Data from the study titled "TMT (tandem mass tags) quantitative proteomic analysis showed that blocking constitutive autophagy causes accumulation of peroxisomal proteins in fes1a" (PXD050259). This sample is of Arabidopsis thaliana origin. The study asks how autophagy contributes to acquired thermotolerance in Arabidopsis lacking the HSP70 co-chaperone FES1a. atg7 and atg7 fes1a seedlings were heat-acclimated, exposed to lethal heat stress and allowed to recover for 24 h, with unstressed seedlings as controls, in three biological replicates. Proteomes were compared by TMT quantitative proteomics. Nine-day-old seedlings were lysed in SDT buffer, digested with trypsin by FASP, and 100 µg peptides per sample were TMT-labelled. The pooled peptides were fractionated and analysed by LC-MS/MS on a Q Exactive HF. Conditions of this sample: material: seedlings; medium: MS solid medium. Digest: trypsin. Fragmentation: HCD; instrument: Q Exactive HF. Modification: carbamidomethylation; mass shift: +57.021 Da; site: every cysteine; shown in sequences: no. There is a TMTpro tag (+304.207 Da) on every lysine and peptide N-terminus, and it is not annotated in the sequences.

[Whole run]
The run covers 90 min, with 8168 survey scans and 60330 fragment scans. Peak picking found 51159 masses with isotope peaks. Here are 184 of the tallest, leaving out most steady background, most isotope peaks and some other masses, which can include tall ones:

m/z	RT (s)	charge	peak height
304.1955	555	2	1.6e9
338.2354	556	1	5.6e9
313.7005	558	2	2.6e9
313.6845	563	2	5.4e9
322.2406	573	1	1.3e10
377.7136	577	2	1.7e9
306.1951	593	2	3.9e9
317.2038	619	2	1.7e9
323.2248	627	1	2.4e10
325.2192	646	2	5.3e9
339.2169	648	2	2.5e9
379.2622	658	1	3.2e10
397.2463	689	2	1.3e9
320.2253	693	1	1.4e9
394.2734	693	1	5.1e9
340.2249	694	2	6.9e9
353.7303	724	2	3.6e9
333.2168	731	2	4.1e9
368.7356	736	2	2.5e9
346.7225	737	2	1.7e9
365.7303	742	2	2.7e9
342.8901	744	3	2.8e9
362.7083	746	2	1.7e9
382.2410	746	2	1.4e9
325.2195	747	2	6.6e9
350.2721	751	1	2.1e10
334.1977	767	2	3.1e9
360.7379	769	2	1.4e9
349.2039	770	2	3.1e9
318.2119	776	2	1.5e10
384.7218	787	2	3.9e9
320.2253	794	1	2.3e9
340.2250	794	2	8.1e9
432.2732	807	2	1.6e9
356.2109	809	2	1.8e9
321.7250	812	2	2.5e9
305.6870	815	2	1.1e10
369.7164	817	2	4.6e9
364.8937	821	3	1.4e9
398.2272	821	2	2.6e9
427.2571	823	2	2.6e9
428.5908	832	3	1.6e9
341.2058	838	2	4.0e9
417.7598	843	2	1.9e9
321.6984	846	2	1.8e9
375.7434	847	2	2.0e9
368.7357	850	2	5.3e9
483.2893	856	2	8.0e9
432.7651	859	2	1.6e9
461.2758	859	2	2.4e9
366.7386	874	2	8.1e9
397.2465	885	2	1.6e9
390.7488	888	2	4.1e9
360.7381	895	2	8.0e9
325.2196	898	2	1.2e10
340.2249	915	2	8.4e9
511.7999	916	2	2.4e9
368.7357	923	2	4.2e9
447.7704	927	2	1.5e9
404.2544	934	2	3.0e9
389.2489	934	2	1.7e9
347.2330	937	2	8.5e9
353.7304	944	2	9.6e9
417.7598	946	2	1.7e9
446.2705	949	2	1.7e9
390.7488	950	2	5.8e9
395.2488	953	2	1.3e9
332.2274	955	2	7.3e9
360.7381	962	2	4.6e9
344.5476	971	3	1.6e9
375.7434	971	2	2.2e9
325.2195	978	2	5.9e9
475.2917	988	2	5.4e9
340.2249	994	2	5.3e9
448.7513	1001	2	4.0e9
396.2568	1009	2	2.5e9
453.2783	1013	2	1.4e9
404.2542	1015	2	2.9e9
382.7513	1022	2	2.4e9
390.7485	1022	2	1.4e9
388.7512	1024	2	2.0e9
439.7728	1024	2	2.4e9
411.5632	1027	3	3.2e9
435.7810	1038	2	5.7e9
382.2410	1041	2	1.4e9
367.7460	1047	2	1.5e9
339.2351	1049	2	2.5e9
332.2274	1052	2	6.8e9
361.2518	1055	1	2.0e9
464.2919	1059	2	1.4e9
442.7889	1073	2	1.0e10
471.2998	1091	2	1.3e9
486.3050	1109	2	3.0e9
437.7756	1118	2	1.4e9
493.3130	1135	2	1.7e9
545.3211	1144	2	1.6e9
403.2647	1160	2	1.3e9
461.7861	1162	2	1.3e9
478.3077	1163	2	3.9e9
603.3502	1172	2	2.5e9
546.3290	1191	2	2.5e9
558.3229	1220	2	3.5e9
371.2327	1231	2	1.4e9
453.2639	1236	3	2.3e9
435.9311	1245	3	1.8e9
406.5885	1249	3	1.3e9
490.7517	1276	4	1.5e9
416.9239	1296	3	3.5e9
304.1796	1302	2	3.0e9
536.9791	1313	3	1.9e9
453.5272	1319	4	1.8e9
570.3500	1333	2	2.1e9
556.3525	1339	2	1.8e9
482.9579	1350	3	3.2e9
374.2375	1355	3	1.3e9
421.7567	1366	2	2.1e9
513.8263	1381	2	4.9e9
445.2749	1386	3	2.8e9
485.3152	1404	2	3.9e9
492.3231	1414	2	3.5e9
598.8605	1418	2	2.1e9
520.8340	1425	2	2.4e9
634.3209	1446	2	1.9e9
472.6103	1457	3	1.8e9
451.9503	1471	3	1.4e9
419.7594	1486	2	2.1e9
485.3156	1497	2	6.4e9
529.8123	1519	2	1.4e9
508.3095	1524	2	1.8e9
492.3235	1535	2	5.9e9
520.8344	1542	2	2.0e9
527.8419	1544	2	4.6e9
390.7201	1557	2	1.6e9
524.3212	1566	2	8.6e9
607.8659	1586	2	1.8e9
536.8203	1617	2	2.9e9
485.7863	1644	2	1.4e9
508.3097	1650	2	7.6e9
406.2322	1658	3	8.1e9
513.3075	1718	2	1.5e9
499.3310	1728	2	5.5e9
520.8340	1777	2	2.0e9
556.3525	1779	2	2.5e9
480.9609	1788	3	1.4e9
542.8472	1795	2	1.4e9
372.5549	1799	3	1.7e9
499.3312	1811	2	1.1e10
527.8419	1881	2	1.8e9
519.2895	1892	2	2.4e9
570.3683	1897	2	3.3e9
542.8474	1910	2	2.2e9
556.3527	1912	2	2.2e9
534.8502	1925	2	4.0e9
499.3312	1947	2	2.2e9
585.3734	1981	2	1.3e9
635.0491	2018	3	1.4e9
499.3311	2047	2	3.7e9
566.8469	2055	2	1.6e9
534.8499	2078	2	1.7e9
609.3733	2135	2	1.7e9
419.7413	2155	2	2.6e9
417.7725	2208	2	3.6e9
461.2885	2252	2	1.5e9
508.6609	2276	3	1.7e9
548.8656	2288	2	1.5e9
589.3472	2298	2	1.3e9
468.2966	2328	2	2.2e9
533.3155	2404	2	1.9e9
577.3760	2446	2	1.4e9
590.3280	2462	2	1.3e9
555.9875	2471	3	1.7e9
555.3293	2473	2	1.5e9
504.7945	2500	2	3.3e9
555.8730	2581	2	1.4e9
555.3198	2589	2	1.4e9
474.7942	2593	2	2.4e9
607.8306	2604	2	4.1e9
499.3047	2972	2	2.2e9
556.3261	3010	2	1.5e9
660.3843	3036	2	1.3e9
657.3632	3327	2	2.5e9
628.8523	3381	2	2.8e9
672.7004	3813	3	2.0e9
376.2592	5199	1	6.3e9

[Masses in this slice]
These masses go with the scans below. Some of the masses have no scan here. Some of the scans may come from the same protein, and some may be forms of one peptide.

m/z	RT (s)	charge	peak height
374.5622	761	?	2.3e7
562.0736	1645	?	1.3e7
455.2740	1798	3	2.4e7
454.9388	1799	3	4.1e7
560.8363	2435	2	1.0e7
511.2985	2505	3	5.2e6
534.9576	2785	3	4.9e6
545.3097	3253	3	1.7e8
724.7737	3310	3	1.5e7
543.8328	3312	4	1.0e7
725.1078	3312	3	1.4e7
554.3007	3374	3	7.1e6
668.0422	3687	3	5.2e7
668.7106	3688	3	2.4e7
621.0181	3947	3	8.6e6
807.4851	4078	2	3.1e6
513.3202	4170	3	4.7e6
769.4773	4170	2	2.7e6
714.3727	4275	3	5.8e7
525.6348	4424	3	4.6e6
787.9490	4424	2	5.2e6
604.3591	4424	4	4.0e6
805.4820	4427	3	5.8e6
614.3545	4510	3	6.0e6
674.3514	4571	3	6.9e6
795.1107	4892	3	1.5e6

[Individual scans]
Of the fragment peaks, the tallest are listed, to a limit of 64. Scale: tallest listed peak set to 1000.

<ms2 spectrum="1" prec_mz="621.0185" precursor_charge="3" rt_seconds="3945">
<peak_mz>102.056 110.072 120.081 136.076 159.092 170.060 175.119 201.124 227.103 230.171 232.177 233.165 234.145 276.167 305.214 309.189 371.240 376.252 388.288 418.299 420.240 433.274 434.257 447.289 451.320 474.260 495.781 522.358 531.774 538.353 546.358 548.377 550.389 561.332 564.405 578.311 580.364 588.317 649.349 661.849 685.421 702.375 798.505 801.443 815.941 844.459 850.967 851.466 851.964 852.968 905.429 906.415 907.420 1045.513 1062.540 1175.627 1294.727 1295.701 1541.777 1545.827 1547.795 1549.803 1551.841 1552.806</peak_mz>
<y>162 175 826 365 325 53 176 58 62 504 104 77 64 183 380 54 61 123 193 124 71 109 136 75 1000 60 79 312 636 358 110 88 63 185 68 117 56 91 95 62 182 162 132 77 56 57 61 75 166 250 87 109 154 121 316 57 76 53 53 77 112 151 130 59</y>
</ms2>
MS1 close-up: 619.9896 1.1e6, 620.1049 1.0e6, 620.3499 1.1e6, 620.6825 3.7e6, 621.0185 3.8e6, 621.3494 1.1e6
Matched peaks: 451.320 (y1+ +K) | 538.353 (y2+ +S) | 685.421 (y3+ +F) | 798.505 (y4+ +L) | 434.257 (b1+ +E) | 474.260 (b5++) | 1062.540 (b6+ +D) | 531.774 (b6++) | 1175.627 (b7+ +L) | 588.317 (b7++) | 661.849 (b8++ +F) | 702.375 (b3-NH3+) | 801.443 (b4-NH3+) | 1045.513 (b6-NH3+) | 102.056 (immonium E) | 120.081 (immonium F) | 305.214 (whole tag)
Rank 1: EREVEDLFSK as its M+1 isotope, confident
Source protein: Serine/arginine-rich-splicing factor SR34 (SR34, O22315) (or a close relative)

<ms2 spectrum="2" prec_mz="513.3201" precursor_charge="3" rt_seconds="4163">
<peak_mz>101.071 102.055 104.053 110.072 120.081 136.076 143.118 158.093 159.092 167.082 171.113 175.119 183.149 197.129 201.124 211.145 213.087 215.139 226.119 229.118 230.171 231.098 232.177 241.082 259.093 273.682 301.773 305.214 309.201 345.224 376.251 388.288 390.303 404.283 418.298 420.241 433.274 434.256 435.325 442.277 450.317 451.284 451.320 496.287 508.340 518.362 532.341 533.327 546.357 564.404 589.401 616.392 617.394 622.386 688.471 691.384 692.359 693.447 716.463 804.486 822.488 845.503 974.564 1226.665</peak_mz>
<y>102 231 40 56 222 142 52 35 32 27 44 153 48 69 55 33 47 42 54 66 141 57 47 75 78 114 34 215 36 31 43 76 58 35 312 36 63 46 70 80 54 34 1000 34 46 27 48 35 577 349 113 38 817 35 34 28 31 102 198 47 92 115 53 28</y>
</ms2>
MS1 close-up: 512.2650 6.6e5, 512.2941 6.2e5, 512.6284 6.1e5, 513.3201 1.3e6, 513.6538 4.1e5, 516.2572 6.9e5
Matched peaks: 451.320 (y1+ +K) | 564.404 (y2+ +L) | 693.447 (y3+ +E) | 822.488 (y4+ +E) | 418.298 (b1+ +L) | 546.357 (b2+ +Q) | 617.394 (b3+ +A) | 716.463 (b4+ +V) | 845.503 (b5+ +E) | 804.486 (y4-H2O+) | 390.303 (a1+) | 518.362 (a2+) | 589.401 (a3+) | 688.471 (a4+) | 143.118 (internal AV-CO) | 171.113 (internal AV) | 201.124 (internal VE-CO) | 229.118 (internal VE) | 231.098 (internal EE-CO) | 241.082 (internal EE-H2O) | 259.093 (internal EE) | 101.071 (immonium Q) | 102.055 (immonium E) | 305.214 (whole tag)
Rank 1: LQAVEELK, confident
Source protein: Mitotic spindle checkpoint protein MAD1 (MAD1, Q9LTY1)

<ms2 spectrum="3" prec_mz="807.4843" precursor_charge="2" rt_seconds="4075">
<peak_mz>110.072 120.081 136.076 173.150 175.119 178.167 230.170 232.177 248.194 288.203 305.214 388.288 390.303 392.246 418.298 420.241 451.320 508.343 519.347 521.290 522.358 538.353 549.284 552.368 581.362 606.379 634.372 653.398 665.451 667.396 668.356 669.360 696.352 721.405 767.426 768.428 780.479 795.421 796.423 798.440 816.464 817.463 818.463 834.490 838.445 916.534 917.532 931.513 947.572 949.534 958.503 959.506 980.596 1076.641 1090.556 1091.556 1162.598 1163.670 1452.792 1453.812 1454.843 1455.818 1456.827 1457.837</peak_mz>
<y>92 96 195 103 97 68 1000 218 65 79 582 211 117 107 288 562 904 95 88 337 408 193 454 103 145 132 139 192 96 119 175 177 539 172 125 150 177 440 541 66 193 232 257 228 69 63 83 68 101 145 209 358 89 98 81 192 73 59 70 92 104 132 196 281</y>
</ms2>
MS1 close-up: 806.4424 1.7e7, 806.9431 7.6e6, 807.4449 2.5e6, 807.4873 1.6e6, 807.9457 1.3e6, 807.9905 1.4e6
Matched peaks: 451.320 (y1+ +K) | 538.353 (y2+ +S) | 667.396 (y3+ +E) | 780.479 (y4+ +L) | 980.596 (y6+ +SL) | 392.246 (b1+ +S) | 521.290 (b2+ +E) | 634.372 (b3+ +I) | 721.405 (b4+ +S) | 834.490 (b5+ +L) | 947.572 (b6+ +L) | 606.379 (a3+) | 305.214 (whole tag)
Rank 1: SEISLLESK, fairly confident
Source protein: Mitotic spindle checkpoint protein MAD1 (MAD1, Q9LTY1)
Probable co-eluting peptide: DEFVYMAK, 2+, precursor 805.94. Ions: 522.358 (y2+) | 549.284 (b2+) | 653.398 (y3+) | 696.352 (b3+) | 795.421 (b4+) | 816.464 (y4+)

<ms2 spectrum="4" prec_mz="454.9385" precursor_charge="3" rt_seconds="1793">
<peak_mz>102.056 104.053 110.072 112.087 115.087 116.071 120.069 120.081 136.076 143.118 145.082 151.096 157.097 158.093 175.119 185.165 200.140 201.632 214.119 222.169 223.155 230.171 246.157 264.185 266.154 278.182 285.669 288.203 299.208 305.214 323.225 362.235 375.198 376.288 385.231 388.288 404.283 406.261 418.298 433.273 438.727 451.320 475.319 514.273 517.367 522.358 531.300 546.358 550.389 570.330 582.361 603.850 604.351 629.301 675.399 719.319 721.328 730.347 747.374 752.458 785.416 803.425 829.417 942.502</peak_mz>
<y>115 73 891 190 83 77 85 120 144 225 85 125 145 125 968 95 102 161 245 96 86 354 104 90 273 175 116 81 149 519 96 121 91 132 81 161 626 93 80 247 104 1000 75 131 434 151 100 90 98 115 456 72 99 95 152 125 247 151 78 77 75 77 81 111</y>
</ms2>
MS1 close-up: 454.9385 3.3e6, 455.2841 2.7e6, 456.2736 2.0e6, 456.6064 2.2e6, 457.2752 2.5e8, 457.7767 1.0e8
Matched peaks: 175.119 (y1+ +R) | 201.632 (y3++ +AR) | 531.300 (y4+ +E) | 266.154 (y4++) | 747.374 (y6+ +TD) | 404.283 (b1+ +V) | 517.367 (b2+ +L) | 158.093 (y1-NH3+) | 385.231 (y3-NH3+) | 514.273 (y4-NH3+) | 629.301 (y5-NH3+) | 730.347 (y6-NH3+) | 829.417 (y7-NH3+) | 942.502 (y8-NH3+) | 376.288 (a1+) | 102.056 (immonium E) | 112.087 (immonium R-NH3) | 305.214 (whole tag)
Rank 1: VLVTDEARR, confident
Source protein: ATP synthase subunit d, mitochondrial (At3g52300, Q9FT52)

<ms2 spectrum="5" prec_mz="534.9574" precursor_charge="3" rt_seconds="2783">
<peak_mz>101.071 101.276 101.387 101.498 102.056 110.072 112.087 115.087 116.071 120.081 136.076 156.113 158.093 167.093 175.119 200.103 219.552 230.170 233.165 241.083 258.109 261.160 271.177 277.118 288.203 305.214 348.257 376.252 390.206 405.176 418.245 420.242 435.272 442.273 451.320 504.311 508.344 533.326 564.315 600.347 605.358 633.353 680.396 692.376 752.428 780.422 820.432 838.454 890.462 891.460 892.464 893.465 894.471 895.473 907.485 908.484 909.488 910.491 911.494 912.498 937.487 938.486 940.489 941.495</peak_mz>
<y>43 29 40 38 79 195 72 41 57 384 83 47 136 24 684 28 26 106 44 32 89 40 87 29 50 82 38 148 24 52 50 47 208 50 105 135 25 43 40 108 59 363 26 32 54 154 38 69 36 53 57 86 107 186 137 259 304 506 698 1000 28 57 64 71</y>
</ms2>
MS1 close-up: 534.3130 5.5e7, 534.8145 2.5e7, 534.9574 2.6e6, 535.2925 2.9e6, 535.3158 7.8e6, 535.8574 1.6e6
Matched peaks: 175.119 (y1+ +R) | 390.206 (y3+ +SQ) | 600.347 (y5+ +PI) | 420.242 (b1+ +D) | 533.326 (b2+ +L) | 680.396 (b3+ +F) | 158.093 (y1-NH3+) | 101.071 (immonium Q) | 102.056 (immonium E) | 110.072 (immonium H) | 112.087 (immonium R-NH3) | 120.081 (immonium F) | 305.214 (whole tag)
Rank 1: DLFEGHPISQR, tentative
Source protein: Acid phosphatase/vanadium-dependent haloperoxidase-related protein (AXX17_At3g56070, A0A178V9X8), if the peptide is right

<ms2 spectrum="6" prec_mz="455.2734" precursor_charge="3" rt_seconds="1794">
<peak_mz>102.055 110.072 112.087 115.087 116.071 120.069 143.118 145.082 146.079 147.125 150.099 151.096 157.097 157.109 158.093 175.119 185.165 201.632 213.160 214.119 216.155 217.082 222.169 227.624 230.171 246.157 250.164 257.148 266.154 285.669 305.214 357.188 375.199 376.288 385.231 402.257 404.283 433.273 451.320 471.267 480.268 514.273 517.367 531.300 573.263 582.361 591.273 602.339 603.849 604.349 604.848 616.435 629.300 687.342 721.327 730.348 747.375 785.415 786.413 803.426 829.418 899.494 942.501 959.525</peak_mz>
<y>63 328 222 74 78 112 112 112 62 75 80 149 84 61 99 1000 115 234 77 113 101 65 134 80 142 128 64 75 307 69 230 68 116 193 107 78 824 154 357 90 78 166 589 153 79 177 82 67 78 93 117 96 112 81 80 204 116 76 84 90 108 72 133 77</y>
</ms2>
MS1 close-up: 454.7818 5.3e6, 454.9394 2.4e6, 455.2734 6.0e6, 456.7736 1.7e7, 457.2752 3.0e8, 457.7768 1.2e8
Matched peaks: 175.119 (y1+ +R) | 402.257 (y3+ +AR) | 201.632 (y3++) | 531.300 (y4+ +E) | 266.154 (y4++) | 747.375 (y6+ +TD) | 959.525 (y8+ +LV) | 480.268 (y8++) | 404.283 (b1+ +V) | 517.367 (b2+ +L) | 616.435 (b3+ +V) | 157.109 (y1-H2O+) | 158.093 (y1-NH3+) | 385.231 (y3-NH3+) | 514.273 (y4-NH3+) | 257.148 (y4-H2O++) | 629.300 (y5-NH3+) | 730.348 (y6-NH3+) | 829.418 (y7-NH3+) | 942.501 (y8-NH3+) | 376.288 (a1+) | 185.165 (internal LV-CO) | 213.160 (internal LV) | 217.082 (internal TD) | 357.188 (internal EAR) | 102.055 (immonium E) | 112.087 (immonium R-NH3) | 305.214 (whole tag)
Rank 1: VLVTDEARR as its M+1 isotope, confident
Source protein: ATP synthase subunit d, mitochondrial (At3g52300, Q9FT52)

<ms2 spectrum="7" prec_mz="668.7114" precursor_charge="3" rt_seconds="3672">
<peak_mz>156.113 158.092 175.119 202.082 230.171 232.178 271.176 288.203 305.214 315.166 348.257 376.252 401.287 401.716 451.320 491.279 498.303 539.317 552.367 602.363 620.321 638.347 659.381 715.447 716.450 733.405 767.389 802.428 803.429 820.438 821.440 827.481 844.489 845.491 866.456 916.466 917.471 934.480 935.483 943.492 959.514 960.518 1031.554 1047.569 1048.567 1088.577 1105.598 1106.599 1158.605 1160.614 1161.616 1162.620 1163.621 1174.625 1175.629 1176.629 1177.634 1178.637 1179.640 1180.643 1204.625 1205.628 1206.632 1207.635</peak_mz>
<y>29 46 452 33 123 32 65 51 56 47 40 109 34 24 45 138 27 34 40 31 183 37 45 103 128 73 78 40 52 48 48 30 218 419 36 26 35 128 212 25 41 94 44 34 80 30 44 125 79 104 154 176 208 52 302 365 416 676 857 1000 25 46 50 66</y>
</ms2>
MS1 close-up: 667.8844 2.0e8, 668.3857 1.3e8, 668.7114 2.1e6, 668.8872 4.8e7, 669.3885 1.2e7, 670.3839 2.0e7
Matched peaks: 451.320 (y1+ +K) | 552.367 (y2+ +T) | 376.252 (b1+ +A) | 638.347 (b3+ +FD) | 767.389 (b4+ +E) | 866.456 (b5+ +V) | 348.257 (a1+) | 305.214 (whole tag)
Rank 1: AFDEVNTQLQTK as its M+2 isotope, tentative
Source protein: ATP synthase subunit d, mitochondrial (At3g52300, Q9FT52), if the peptide is right

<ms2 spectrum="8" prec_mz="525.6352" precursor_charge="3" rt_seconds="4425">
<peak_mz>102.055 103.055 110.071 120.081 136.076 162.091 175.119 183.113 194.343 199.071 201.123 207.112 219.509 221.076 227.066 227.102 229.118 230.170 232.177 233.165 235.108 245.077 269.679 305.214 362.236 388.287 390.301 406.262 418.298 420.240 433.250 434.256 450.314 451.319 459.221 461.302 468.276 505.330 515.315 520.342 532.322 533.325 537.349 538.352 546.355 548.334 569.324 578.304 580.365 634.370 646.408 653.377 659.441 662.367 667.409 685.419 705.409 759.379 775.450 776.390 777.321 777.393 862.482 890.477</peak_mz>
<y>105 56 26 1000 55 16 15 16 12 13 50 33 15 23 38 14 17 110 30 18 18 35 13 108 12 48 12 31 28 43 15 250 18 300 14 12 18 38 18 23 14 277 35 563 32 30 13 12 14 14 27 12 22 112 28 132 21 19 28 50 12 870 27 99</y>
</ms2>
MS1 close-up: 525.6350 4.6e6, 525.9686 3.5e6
Matched peaks: 451.319 (y1+ +K) | 538.352 (y2+ +S) | 269.679 (y2++) | 685.419 (y3+ +F) | 434.256 (b1+ +E) | 533.325 (b2+ +V) | 662.367 (b3+ +E) | 777.393 (b4+ +D) | 890.477 (b5+ +L) | 520.342 (y2-H2O+) | 667.409 (y3-H2O+) | 515.315 (b2-H2O+) | 759.379 (b4-H2O+) | 406.262 (a1+) | 505.330 (a2+) | 634.370 (a3+) | 862.482 (a5+) | 201.123 (internal VE-CO) | 207.112 (internal FS-CO) | 227.066 (internal ED-H2O) | 229.118 (internal VE) | 235.108 (internal FS) | 245.077 (internal ED) | 102.055 (immonium E) | 120.081 (immonium F) | 305.214 (whole tag)
Rank 1: EVEDLFSK, confident
Source protein: Serine/arginine-rich-splicing factor SR34 (SR34, O22315) (or a close relative)

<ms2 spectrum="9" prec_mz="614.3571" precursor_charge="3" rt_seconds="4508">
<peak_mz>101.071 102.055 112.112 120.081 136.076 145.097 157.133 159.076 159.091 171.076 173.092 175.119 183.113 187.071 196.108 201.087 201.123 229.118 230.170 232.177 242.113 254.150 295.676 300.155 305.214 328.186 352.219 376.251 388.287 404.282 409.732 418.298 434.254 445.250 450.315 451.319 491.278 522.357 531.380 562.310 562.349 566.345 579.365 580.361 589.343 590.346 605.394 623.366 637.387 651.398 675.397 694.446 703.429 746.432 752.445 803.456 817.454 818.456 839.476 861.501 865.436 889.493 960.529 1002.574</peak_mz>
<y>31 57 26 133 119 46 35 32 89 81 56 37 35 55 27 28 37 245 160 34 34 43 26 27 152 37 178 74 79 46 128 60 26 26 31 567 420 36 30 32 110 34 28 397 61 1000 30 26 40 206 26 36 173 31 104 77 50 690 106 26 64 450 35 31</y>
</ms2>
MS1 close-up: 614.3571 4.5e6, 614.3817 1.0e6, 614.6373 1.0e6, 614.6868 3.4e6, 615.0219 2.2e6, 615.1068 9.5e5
Matched peaks: 451.319 (y1+ +K) | 580.361 (y2+ +E) | 651.398 (y3+ +A) | 752.445 (y4+ +T) | 839.476 (y5+ +S) | 376.251 (b1+ +A) | 491.278 (b2+ +D) | 590.346 (b3+ +V) | 703.429 (b4+ +L) | 818.456 (b5+ +D) | 889.493 (b6+ +A) | 1002.574 (b7+ +L) | 562.349 (a3+) | 861.501 (a6+) | 145.097 (internal TA-CO) | 159.076 (internal DA-CO) | 173.092 (internal TA) | 183.113 (internal LS-H2O) | 187.071 (internal DA) | 201.087 (internal AE) | 201.123 (internal LS) | 229.118 (internal LD) | 300.155 (internal LDA) | 328.186 (internal DVL) | 102.055 (immonium E) | 305.214 (whole tag)
Rank 1: ADVLDALSTAEK, confident
Source protein: Mitotic spindle checkpoint protein MAD1 (MAD1, Q9LTY1)

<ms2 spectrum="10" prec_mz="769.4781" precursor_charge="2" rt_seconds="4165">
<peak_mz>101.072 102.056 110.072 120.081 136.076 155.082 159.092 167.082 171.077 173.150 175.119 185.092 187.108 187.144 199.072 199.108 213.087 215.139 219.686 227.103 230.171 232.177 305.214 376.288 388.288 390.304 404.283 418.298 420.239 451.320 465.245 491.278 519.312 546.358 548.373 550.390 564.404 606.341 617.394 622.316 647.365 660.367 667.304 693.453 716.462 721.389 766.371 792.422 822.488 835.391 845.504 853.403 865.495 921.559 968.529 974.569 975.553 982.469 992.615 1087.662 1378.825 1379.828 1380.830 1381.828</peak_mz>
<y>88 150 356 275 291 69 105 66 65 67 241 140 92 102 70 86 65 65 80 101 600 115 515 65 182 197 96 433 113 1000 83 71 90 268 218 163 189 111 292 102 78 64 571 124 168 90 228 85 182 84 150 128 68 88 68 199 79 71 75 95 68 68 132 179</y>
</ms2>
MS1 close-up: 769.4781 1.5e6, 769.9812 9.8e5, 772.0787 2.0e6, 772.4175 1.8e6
The same neutral mass as scan 2, at another charge and at about the same time. Shared peaks include scan 2's b2+, b3+, b4+, b5+, y1+, y2+, y3+ and y4+.
Matched peaks: 451.320 (y1+ +K) | 564.404 (y2+ +L) | 693.453 (y3+ +E) | 822.488 (y4+ +E) | 921.559 (y5+ +V) | 418.298 (b1+ +L) | 546.358 (b2+ +Q) | 617.394 (b3+ +A) | 716.462 (b4+ +V) | 845.504 (b5+ +E) | 390.304 (a1+) | 101.072 (immonium Q) | 102.056 (immonium E) | 305.214 (whole tag)
Rank 1: LQAVEELK, confident
Source protein: Mitotic spindle checkpoint protein MAD1 (MAD1, Q9LTY1)

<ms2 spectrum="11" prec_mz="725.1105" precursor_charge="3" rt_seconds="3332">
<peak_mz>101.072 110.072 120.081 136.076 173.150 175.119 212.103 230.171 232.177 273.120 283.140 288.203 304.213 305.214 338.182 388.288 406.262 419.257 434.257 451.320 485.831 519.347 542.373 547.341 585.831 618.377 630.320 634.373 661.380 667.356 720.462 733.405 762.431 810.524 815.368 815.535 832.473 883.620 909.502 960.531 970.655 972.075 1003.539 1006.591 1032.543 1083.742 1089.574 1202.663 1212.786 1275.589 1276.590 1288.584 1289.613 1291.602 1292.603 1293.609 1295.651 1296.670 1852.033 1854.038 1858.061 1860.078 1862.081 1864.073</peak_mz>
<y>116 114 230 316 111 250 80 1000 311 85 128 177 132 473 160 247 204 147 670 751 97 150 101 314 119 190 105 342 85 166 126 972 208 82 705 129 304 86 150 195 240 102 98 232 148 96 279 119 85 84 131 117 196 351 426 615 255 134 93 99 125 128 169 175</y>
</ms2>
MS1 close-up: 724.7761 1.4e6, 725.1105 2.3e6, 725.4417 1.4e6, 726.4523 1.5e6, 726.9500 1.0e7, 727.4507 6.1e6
Matched peaks: 451.320 (y1+ +K) | 883.620 (y2+ +K) | 970.655 (y3+ +S) | 485.831 (y3++) | 1083.742 (y4+ +I) | 542.373 (y4++) | 1212.786 (y5+ +E) | 720.462 (y7++ +VQ) | 434.257 (b1+ +E) | 547.341 (b2+ +I) | 618.377 (b3+ +A) | 733.405 (b4+ +D) | 832.473 (b5+ +V) | 960.531 (b6+ +Q) | 1089.574 (b7+ +E) | 1202.663 (b8+ +I) | 406.262 (a1+) | 519.347 (a2+) | 101.072 (immonium Q) | 305.214 (whole tag)
Rank 1: EIADVQEISKK as its M+1 isotope, confident
Source protein: ATP synthase subunit d, mitochondrial (At3g52300, Q9FT52)

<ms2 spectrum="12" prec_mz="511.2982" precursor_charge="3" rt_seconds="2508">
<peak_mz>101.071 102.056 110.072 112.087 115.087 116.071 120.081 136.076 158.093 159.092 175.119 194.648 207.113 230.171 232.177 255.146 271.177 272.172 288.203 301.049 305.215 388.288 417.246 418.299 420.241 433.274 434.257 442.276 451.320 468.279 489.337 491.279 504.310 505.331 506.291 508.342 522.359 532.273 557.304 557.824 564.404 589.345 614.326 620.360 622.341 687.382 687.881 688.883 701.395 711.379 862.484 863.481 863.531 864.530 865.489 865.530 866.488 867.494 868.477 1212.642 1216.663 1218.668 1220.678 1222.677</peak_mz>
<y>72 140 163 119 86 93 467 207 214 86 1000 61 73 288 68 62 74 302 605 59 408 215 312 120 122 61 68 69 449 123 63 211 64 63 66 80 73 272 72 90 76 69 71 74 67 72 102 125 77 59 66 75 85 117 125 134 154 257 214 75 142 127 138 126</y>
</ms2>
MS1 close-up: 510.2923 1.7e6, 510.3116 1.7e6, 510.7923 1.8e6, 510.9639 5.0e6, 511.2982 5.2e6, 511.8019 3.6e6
Matched peaks: 175.119 (y1+ +R) | 288.203 (y2+ +I) | 417.246 (y3+ +E) | 532.273 (y4+ +D) | 557.824 (b4++) | 622.341 (b5++ +E) | 158.093 (y1-NH3+) | 271.177 (y2-NH3+) | 102.056 (immonium E) | 112.087 (immonium R-NH3) | 120.081 (immonium F) | 305.215 (whole tag)
Rank 1: KFDDEIR as its M+1 isotope, fairly confident
Source protein: ATP synthase subunit d, mitochondrial (At3g52300, Q9FT52)

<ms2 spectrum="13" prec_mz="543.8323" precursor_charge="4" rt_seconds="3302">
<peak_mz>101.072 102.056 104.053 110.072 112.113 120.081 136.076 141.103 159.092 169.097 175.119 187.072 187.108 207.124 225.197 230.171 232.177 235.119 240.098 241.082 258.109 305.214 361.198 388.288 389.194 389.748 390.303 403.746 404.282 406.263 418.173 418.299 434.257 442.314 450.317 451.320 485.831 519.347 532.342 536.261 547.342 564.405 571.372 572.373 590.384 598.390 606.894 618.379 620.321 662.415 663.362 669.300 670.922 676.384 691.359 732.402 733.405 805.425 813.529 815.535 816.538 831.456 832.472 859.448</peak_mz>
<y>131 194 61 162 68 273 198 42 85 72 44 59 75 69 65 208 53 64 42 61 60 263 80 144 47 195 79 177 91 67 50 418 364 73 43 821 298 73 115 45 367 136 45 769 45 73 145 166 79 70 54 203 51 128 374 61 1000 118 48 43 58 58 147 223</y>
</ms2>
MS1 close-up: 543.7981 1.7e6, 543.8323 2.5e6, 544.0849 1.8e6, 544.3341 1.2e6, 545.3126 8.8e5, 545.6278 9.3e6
Matched peaks: 451.320 (y1+ +K) | 442.314 (y2++ +K) | 485.831 (y3++ +S) | 606.894 (y5++ +EI) | 670.922 (y6++ +Q) | 434.257 (b1+ +E) | 547.342 (b2+ +I) | 618.379 (b3+ +A) | 733.405 (b4+ +D) | 832.472 (b5+ +V) | 662.415 (y6-NH3++) | 406.263 (a1+) | 519.347 (a2+) | 590.384 (a3+) | 101.072 (immonium Q) | 102.056 (immonium E) | 305.214 (whole tag)
Rank 1: EIADVQEISKK, confident
Source protein: ATP synthase subunit d, mitochondrial (At3g52300, Q9FT52)

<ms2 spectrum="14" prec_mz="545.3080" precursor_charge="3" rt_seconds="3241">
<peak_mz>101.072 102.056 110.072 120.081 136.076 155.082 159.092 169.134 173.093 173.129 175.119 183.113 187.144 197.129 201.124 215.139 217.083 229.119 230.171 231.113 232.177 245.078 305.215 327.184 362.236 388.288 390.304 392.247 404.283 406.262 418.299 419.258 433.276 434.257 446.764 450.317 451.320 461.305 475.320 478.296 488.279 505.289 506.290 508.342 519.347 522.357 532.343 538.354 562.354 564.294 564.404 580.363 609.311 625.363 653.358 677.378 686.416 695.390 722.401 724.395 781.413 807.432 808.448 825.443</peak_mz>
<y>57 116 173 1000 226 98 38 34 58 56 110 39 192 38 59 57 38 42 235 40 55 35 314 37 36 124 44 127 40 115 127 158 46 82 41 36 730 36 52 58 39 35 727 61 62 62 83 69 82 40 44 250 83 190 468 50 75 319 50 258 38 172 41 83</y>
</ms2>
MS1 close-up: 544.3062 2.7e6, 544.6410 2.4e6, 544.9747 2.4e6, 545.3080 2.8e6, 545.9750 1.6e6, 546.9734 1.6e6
Matched peaks: 451.320 (y1+ +K) | 580.363 (y2+ +E) | 695.390 (y3+ +D) | 392.247 (b1+ +S) | 506.290 (b2+ +N) | 653.358 (b3+ +F) | 724.395 (b4+ +A) | 825.443 (b5+ +T) | 562.354 (y2-H2O+) | 677.378 (y3-H2O+) | 488.279 (b2-H2O+) | 807.432 (b5-H2O+) | 478.296 (a2+) | 625.363 (a3+) | 155.082 (internal AT-H2O) | 173.093 (internal AT) | 187.144 (internal TL-CO) | 197.129 (internal TL-H2O) | 201.124 (internal LD-CO) | 215.139 (internal TL) | 217.083 (internal DE-CO) | 229.119 (internal LD) | 245.078 (internal DE) | 102.056 (immonium E) | 120.081 (immonium F) | 305.215 (whole tag)
Rank 1: SNFATLDEK as its M+1 isotope, confident
Source protein: Metalloenzyme domain-containing protein (At3g30841, A0A384LE61)

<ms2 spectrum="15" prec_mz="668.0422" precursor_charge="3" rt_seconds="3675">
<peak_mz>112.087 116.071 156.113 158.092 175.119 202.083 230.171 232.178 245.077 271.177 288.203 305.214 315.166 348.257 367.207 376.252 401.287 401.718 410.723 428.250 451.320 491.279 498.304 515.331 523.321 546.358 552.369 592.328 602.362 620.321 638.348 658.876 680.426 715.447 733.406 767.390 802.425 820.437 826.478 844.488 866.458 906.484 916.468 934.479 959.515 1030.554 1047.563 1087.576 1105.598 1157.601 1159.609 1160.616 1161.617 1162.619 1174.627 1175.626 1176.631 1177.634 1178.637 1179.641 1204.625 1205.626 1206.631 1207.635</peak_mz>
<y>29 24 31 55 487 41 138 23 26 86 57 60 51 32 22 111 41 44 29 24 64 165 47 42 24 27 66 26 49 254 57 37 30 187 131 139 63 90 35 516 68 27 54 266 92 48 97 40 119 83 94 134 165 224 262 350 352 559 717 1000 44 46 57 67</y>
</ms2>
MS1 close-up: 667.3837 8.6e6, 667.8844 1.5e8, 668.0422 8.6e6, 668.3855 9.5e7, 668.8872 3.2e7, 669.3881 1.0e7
Matched peaks: 451.320 (y1+ +K) | 552.369 (y2+ +T) | 680.426 (y3+ +Q) | 376.252 (b1+ +A) | 523.321 (b2+ +F) | 638.348 (b3+ +D) | 767.390 (b4+ +E) | 866.458 (b5+ +V) | 348.257 (a1+) | 305.214 (whole tag)
Rank 1: AFDEVNTQLQTK, fairly confident
Source protein: ATP synthase subunit d, mitochondrial (At3g52300, Q9FT52)
Probable co-eluting peptide: ADEISNIIR, 2+, precursor 667.88. Ions: 175.119 (y1+) | 288.203 (y2+) | 401.287 (y3+) | 491.279 (b2+) | 515.331 (y4+) | 602.362 (y5+) | 620.321 (b3+) | 715.447 (y6+) | 733.406 (b4+) | 820.437 (b5+) | 844.488 (y7+) | 934.479 (b6+) | 959.515 (y8+) | 1047.563 (b7+)

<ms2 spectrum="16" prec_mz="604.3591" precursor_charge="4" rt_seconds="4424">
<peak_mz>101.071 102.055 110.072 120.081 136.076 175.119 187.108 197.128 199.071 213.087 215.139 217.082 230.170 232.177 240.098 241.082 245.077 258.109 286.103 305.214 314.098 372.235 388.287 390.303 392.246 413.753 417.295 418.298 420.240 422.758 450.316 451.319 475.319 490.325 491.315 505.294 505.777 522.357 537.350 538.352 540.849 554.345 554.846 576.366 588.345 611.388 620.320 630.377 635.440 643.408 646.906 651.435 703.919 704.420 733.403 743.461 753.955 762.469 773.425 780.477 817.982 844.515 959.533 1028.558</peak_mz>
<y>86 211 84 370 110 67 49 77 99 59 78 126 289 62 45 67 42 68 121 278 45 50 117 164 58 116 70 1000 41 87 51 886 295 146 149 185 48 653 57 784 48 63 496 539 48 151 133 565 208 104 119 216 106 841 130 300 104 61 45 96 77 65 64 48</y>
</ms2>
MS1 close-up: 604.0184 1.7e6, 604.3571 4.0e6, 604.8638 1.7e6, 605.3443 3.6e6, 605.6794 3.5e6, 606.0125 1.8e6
Matched peaks: 451.319 (y1+ +K) | 538.352 (y2+ +S) | 651.435 (y3+ +I) | 780.477 (y4+ +E) | 418.298 (b1+ +L) | 490.325 (b3++ +EK) | 554.846 (b4++ +E) | 611.388 (b5++ +I) | 646.906 (b6++ +A) | 704.420 (b7++ +D) | 753.955 (b8++ +V) | 817.982 (b9++ +Q) | 762.469 (y4-H2O+) | 390.303 (a1+) | 240.098 (internal QE-H2O) | 258.109 (internal QE) | 101.071 (immonium Q) | 102.055 (immonium E) | 305.214 (whole tag)
Rank 1: LEKEIADVQEISK, fairly confident
Source protein: ATP synthase subunit d, mitochondrial (At3g52300, Q9FT52)

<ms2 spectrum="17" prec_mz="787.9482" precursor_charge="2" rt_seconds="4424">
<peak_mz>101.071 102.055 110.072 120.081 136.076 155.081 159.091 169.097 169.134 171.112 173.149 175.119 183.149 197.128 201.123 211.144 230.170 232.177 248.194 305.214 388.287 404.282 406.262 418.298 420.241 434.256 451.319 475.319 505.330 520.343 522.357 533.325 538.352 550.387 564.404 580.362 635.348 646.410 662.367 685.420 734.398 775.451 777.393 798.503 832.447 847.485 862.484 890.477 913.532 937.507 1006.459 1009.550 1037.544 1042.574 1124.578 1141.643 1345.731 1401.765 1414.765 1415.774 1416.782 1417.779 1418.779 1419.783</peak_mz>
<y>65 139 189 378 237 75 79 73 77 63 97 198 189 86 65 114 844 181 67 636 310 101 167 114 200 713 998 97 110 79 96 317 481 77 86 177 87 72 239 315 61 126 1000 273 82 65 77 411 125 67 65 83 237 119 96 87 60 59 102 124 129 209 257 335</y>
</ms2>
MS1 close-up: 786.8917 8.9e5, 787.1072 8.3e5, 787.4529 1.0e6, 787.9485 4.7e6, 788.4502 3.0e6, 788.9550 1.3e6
Same neutral mass as scan 8, in a different charge state and at about the same time. Shared peaks include that scan's b1+, b2+, b3+, b4+, b5+, y1+, y2+ and y3+.
Matched peaks: 451.319 (y1+ +K) | 538.352 (y2+ +S) | 685.420 (y3+ +F) | 798.503 (y4+ +L) | 913.532 (y5+ +D) | 1042.574 (y6+ +E) | 1141.643 (y7+ +V) | 434.256 (b1+ +E) | 533.325 (b2+ +V) | 662.367 (b3+ +E) | 777.393 (b4+ +D) | 890.477 (b5+ +L) | 1037.544 (b6+ +F) | 1124.578 (b7+ +S) | 520.343 (y2-H2O+) | 406.262 (a1+) | 505.330 (a2+) | 862.484 (a5+) | 1009.550 (a6+) | 102.055 (immonium E) | 120.081 (immonium F) | 305.214 (whole tag)
Rank 1: EVEDLFSK, confident
Source protein: Serine/arginine-rich-splicing factor SR34 (SR34, O22315) (or a close relative)

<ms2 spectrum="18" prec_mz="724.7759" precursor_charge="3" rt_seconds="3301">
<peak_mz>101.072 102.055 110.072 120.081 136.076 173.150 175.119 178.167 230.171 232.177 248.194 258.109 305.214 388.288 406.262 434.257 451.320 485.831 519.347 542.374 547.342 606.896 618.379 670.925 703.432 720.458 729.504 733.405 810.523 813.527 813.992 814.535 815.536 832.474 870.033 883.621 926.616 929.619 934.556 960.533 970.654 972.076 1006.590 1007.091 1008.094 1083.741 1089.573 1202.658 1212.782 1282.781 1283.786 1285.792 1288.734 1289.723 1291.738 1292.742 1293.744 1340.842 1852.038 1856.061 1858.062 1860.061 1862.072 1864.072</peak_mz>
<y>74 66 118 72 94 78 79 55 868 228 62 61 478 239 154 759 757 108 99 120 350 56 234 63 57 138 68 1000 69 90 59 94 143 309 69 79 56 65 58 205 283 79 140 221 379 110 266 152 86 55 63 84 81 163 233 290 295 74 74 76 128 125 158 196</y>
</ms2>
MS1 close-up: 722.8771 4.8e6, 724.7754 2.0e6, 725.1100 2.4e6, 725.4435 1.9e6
Same neutral mass as scan 13, in a different charge state and at about the same time. Recurring here: that scan's b2+, b3+, b4+, b5+, y1+, y3++, y5++ and y6++.
Matched peaks: 451.320 (y1+ +K) | 883.621 (y2+ +K) | 970.654 (y3+ +S) | 485.831 (y3++) | 1083.741 (y4+ +I) | 542.374 (y4++) | 1212.782 (y5+ +E) | 606.896 (y5++) | 1340.842 (y6+ +Q) | 670.925 (y6++) | 720.458 (y7++ +V) | 870.033 (y10++ +IAD) | 434.257 (b1+ +E) | 547.342 (b2+ +I) | 618.379 (b3+ +A) | 733.405 (b4+ +D) | 832.474 (b5+ +V) | 960.533 (b6+ +Q) | 1089.573 (b7+ +E) | 1202.658 (b8+ +I) | 406.262 (a1+) | 519.347 (a2+) | 258.109 (internal QE) | 101.072 (immonium Q) | 102.055 (immonium E) | 305.214 (whole tag)
Rank 1: EIADVQEISKK, confident
Source protein: ATP synthase subunit d, mitochondrial (At3g52300, Q9FT52)

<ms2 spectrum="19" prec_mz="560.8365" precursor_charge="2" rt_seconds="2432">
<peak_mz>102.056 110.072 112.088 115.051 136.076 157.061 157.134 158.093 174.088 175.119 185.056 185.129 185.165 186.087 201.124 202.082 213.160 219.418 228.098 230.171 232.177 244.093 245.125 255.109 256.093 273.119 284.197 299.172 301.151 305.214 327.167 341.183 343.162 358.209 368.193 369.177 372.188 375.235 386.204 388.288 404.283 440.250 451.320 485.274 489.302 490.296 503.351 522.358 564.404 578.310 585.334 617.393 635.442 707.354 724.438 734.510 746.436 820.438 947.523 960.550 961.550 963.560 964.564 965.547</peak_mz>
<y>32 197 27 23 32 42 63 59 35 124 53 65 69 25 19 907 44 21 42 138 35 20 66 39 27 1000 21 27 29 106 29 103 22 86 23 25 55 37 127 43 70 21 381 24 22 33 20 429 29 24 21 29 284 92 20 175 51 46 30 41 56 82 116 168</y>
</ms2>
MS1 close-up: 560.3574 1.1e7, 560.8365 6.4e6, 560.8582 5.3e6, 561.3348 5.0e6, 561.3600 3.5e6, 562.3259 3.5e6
Matched peaks: 175.119 (y1+ +R) | 375.235 (y3+ +LS) | 404.283 (b1+ +V) | 503.351 (b2+ +V) | 617.393 (b3+ +N) | 746.436 (b4+ +E) | 158.093 (y1-NH3+) | 245.125 (y2-NH3+) | 358.209 (y3-NH3+) | 301.151 (y5-NH3++) | 102.056 (immonium E) | 112.088 (immonium R-NH3) | 305.214 (whole tag)
Rank 1: VVNELSR, fairly confident
Source protein: Metalloenzyme domain-containing protein (At3g30841, A0A384LE61)

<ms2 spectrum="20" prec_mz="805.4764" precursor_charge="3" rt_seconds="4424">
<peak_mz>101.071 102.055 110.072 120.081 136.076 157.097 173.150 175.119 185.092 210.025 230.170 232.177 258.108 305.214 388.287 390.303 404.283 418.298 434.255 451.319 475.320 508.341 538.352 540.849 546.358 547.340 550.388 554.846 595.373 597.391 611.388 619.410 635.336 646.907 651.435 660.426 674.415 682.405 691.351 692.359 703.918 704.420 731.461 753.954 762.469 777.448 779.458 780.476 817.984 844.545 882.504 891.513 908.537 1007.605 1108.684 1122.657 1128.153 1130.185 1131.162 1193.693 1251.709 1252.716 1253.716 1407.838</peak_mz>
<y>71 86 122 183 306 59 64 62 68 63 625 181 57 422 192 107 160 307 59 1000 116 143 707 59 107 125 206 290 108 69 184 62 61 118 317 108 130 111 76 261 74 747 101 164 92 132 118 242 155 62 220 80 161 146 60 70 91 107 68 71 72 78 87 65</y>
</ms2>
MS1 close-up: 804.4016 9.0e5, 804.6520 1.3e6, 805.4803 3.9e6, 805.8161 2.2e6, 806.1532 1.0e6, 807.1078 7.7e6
The same neutral mass as scan 16, at another charge and at about the same time. Shared peaks include that scan's b6++, b7++, b8++, b9++, y1+, y2+, y3+ and y4+.
Matched peaks: 451.319 (y1+ +K) | 538.352 (y2+ +S) | 651.435 (y3+ +I) | 780.476 (y4+ +E) | 908.537 (y5+ +Q) | 1007.605 (y6+ +V) | 418.298 (b1+ +L) | 547.340 (b2+ +E) | 1108.684 (b4+ +KE) | 554.846 (b4++) | 611.388 (b5++ +I) | 646.907 (b6++ +A) | 1407.838 (b7+ +D) | 704.420 (b7++) | 753.954 (b8++ +V) | 817.984 (b9++ +Q) | 882.504 (b10++ +E) | 762.469 (y4-H2O+) | 891.513 (y5-NH3+) | 390.303 (a1+) | 258.108 (internal QE) | 101.071 (immonium Q) | 102.055 (immonium E) | 305.214 (whole tag)
Rank 1: LEKEIADVQEISK, fairly confident
Source protein: ATP synthase subunit d, mitochondrial (At3g52300, Q9FT52)

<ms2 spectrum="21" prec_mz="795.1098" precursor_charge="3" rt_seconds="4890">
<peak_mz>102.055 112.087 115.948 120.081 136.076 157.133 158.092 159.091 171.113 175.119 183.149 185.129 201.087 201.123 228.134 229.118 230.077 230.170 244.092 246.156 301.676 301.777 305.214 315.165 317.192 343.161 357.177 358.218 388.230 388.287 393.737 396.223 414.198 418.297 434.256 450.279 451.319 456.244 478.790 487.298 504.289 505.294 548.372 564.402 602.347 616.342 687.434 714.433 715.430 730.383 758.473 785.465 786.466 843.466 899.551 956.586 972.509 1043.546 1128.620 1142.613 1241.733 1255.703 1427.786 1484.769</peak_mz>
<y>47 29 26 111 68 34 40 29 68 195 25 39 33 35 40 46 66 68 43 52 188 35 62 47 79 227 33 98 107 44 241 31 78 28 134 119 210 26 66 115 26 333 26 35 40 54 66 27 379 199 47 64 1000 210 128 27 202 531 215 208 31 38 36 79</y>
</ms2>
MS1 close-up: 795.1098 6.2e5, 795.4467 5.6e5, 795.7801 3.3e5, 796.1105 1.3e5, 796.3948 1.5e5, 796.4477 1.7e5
Matched peaks: 175.119 (y1+ +R) | 246.156 (y2+ +A) | 317.192 (y3+ +A) | 388.230 (y4+ +A) | 487.298 (y5+ +V) | 616.342 (y6+ +E) | 730.383 (y7+ +N) | 843.466 (y8+ +L) | 972.509 (y9+ +E) | 1043.546 (y10+ +A) | 1142.613 (y11+ +V) | 1255.703 (y12+ +L) | 1484.769 (y15+ +GGD) | 434.256 (b1+ +E) | 505.294 (b2+ +A) | 602.347 (b3+ +P) | 715.430 (b4+ +L) | 786.466 (b5+ +A) | 899.551 (b6+ +I) | 1128.620 (b9+ +GGD) | 158.092 (y1-NH3+) | 687.434 (a4+) | 758.473 (a5+) | 157.133 (internal LA-CO) | 171.113 (internal IG) | 185.129 (internal LA) | 201.087 (internal AE) | 201.123 (internal DL-CO) | 228.134 (internal LN) | 229.118 (internal DL) | 230.077 (internal GGD) | 244.092 (internal NE) | 343.161 (internal NEV) | 357.177 (internal ELN) | 414.198 (internal NEVA) | 456.244 (internal LNEV) | 102.055 (immonium E) | 112.087 (immonium R-NH3) | 305.214 (whole tag)
Rank 1: EAPLAIGGDLVAELNEVAAAR, confident
Source protein: Metalloenzyme domain-containing protein (At3g30841, A0A384LE61)

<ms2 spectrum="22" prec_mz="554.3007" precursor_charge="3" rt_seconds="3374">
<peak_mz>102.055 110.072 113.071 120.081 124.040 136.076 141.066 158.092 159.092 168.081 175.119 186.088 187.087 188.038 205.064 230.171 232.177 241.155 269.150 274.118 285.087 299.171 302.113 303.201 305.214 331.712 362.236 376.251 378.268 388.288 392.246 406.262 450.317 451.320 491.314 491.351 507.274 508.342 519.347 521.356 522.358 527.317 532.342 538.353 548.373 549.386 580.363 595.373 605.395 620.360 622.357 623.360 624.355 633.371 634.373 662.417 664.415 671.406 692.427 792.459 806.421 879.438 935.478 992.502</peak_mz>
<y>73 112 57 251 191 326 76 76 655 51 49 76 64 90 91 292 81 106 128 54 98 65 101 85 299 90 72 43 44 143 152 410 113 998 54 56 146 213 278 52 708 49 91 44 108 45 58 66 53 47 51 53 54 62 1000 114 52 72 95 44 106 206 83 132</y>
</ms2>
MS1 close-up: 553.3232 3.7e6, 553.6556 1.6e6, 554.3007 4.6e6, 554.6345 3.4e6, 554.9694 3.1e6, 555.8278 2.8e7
Matched peaks: 451.320 (y1+ +K) | 522.358 (y2+ +A) | 406.262 (b1+ +T) | 519.347 (b2+ +I) | 634.373 (b3+ +D) | 935.478 (b5+ +WD) | 992.502 (b6+ +G) | 605.395 (y3-CH4SO+) | 662.417 (y4-CH4SO+) | 378.268 (a1+) | 491.351 (a2+) | 205.064 (internal GM(+15.99)) | 274.118 (internal DW-CO) | 302.113 (internal DW) | 159.092 (immonium W) | 305.214 (whole tag)
Rank 1: TIDWDGM(+15.99)AK, confident
Source protein: ATP synthase subunit d, mitochondrial (At3g52300, Q9FT52)

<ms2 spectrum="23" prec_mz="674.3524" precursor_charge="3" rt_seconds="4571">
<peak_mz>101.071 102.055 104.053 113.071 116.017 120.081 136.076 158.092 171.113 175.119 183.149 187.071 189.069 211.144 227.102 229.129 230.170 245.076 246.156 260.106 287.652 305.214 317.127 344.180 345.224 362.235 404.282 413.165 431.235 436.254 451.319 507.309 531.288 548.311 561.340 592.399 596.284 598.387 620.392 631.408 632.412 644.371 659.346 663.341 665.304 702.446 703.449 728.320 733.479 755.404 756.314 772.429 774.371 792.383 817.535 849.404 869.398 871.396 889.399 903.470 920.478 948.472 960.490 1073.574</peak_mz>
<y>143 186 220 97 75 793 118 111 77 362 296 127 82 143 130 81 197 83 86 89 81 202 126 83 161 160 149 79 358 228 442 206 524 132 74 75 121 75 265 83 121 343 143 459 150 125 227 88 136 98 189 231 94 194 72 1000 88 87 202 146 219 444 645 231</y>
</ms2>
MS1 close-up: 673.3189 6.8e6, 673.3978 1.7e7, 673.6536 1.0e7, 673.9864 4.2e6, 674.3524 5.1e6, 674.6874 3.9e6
Matched peaks: 175.119 (y1+ +R) | 246.156 (y2+ +A) | 345.224 (y3+ +V) | 531.288 (y5+ +GE) | 644.371 (y6+ +I) | 772.429 (y7+ +Q) | 903.470 (y8+ +M) | 960.490 (y9+ +G) | 1073.574 (y10+ +I) | 362.235 (b1+ +G) | 548.311 (b2+ +W) | 663.341 (b3+ +D) | 792.383 (b4+ +E) | 849.404 (b5+ +G) | 948.472 (b6+ +V) | 158.092 (y1-NH3+) | 229.129 (y2-NH3+) | 755.404 (y7-NH3+) | 774.371 (b4-H2O+) | 920.478 (a6+) | 171.113 (internal IG) | 187.071 (internal EG) | 189.069 (internal GM) | 245.076 (internal DE) | 260.106 (internal MQ) | 317.127 (internal GMQ) | 101.071 (immonium Q) | 102.055 (immonium E) | 104.053 (immonium M) | 305.214 (whole tag)
Rank 1: GWDEGVIGMQIGEVAR, confident
Source protein: Peptidyl-prolyl cis-trans isomerase FKBP12 (FKBP12, Q8LGG0)

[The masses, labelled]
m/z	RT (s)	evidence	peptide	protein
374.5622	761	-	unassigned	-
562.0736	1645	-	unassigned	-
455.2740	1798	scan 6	VLVTDEARR as its M+1 isotope	At3g52300
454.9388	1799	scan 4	VLVTDEARR	At3g52300
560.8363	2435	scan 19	VVNELSR	Metalloenzyme domain-containing protein (A0A384LE61)
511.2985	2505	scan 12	KFDDEIR as its M+1 isotope	At3g52300
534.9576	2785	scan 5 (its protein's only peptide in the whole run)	DLFEGHPISQR (uncertain)	Acid phosphatase/vanadium-dependent haloperoxidase-related protein (A0A178V9X8), if the peptide is right (rests on one peptide)
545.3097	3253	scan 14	SNFATLDEK as its M+1 isotope	Metalloenzyme domain-containing protein (A0A384LE61)
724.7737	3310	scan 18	EIADVQEISKK	At3g52300
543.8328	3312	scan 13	EIADVQEISKK	At3g52300
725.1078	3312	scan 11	EIADVQEISKK as its M+1 isotope	At3g52300
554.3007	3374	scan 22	TIDWDGM(+15.99)AK	At3g52300
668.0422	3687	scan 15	AFDEVNTQLQTK	At3g52300
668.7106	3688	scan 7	AFDEVNTQLQTK as its M+2 isotope (only a guess)	At3g52300, if the peptide is right
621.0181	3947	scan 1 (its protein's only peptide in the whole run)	EREVEDLFSK as its M+1 isotope	SR34 (or a close relative) (rests on one peptide)
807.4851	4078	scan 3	SEISLLESK	MAD1
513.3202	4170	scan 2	LQAVEELK	MAD1
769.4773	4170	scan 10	LQAVEELK	MAD1
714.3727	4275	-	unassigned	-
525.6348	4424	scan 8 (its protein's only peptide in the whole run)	EVEDLFSK	SR34 (or a close relative) (rests on one peptide)
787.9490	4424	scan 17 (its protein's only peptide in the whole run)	EVEDLFSK	SR34 (or a close relative) (rests on one peptide)
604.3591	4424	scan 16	LEKEIADVQEISK	At3g52300
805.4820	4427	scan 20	LEKEIADVQEISK	At3g52300
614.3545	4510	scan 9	ADVLDALSTAEK	MAD1
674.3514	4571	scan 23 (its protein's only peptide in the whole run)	GWDEGVIGMQIGEVAR	FKBP12 (rests on one peptide)
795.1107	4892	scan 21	EAPLAIGGDLVAELNEVAAAR	Metalloenzyme domain-containing protein (A0A384LE61)

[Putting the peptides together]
- Scans 1, 8 and 17: 2 peptides of Serine/arginine-rich-splicing factor SR34 (SR34, O22315). These scans cover residues 20-29 of its 303 residues. Each could also come from a close relative.
- Scans 2, 3, 9 and 10: 3 peptides of Mitotic spindle checkpoint protein MAD1 (MAD1, Q9LTY1). These scans cover residues 68-79, 525-533 and 577-584 of its 726 residues.
- Scans 4, 6, 11, 12, 13, 15, 16, 18, 20 and 22: 6 peptides of ATP synthase subunit d, mitochondrial (At3g52300, Q9FT52). These scans cover residues 18-35, 43-54, 124-137 and 156-162 of its 168 residues. Scan 7 may belong here too.
- Scans 14, 19 and 21: 3 peptides of Metalloenzyme domain-containing protein (At3g30841, A0A384LE61). These scans cover residues 105-113, 203-209 and 452-472 of its 495 residues.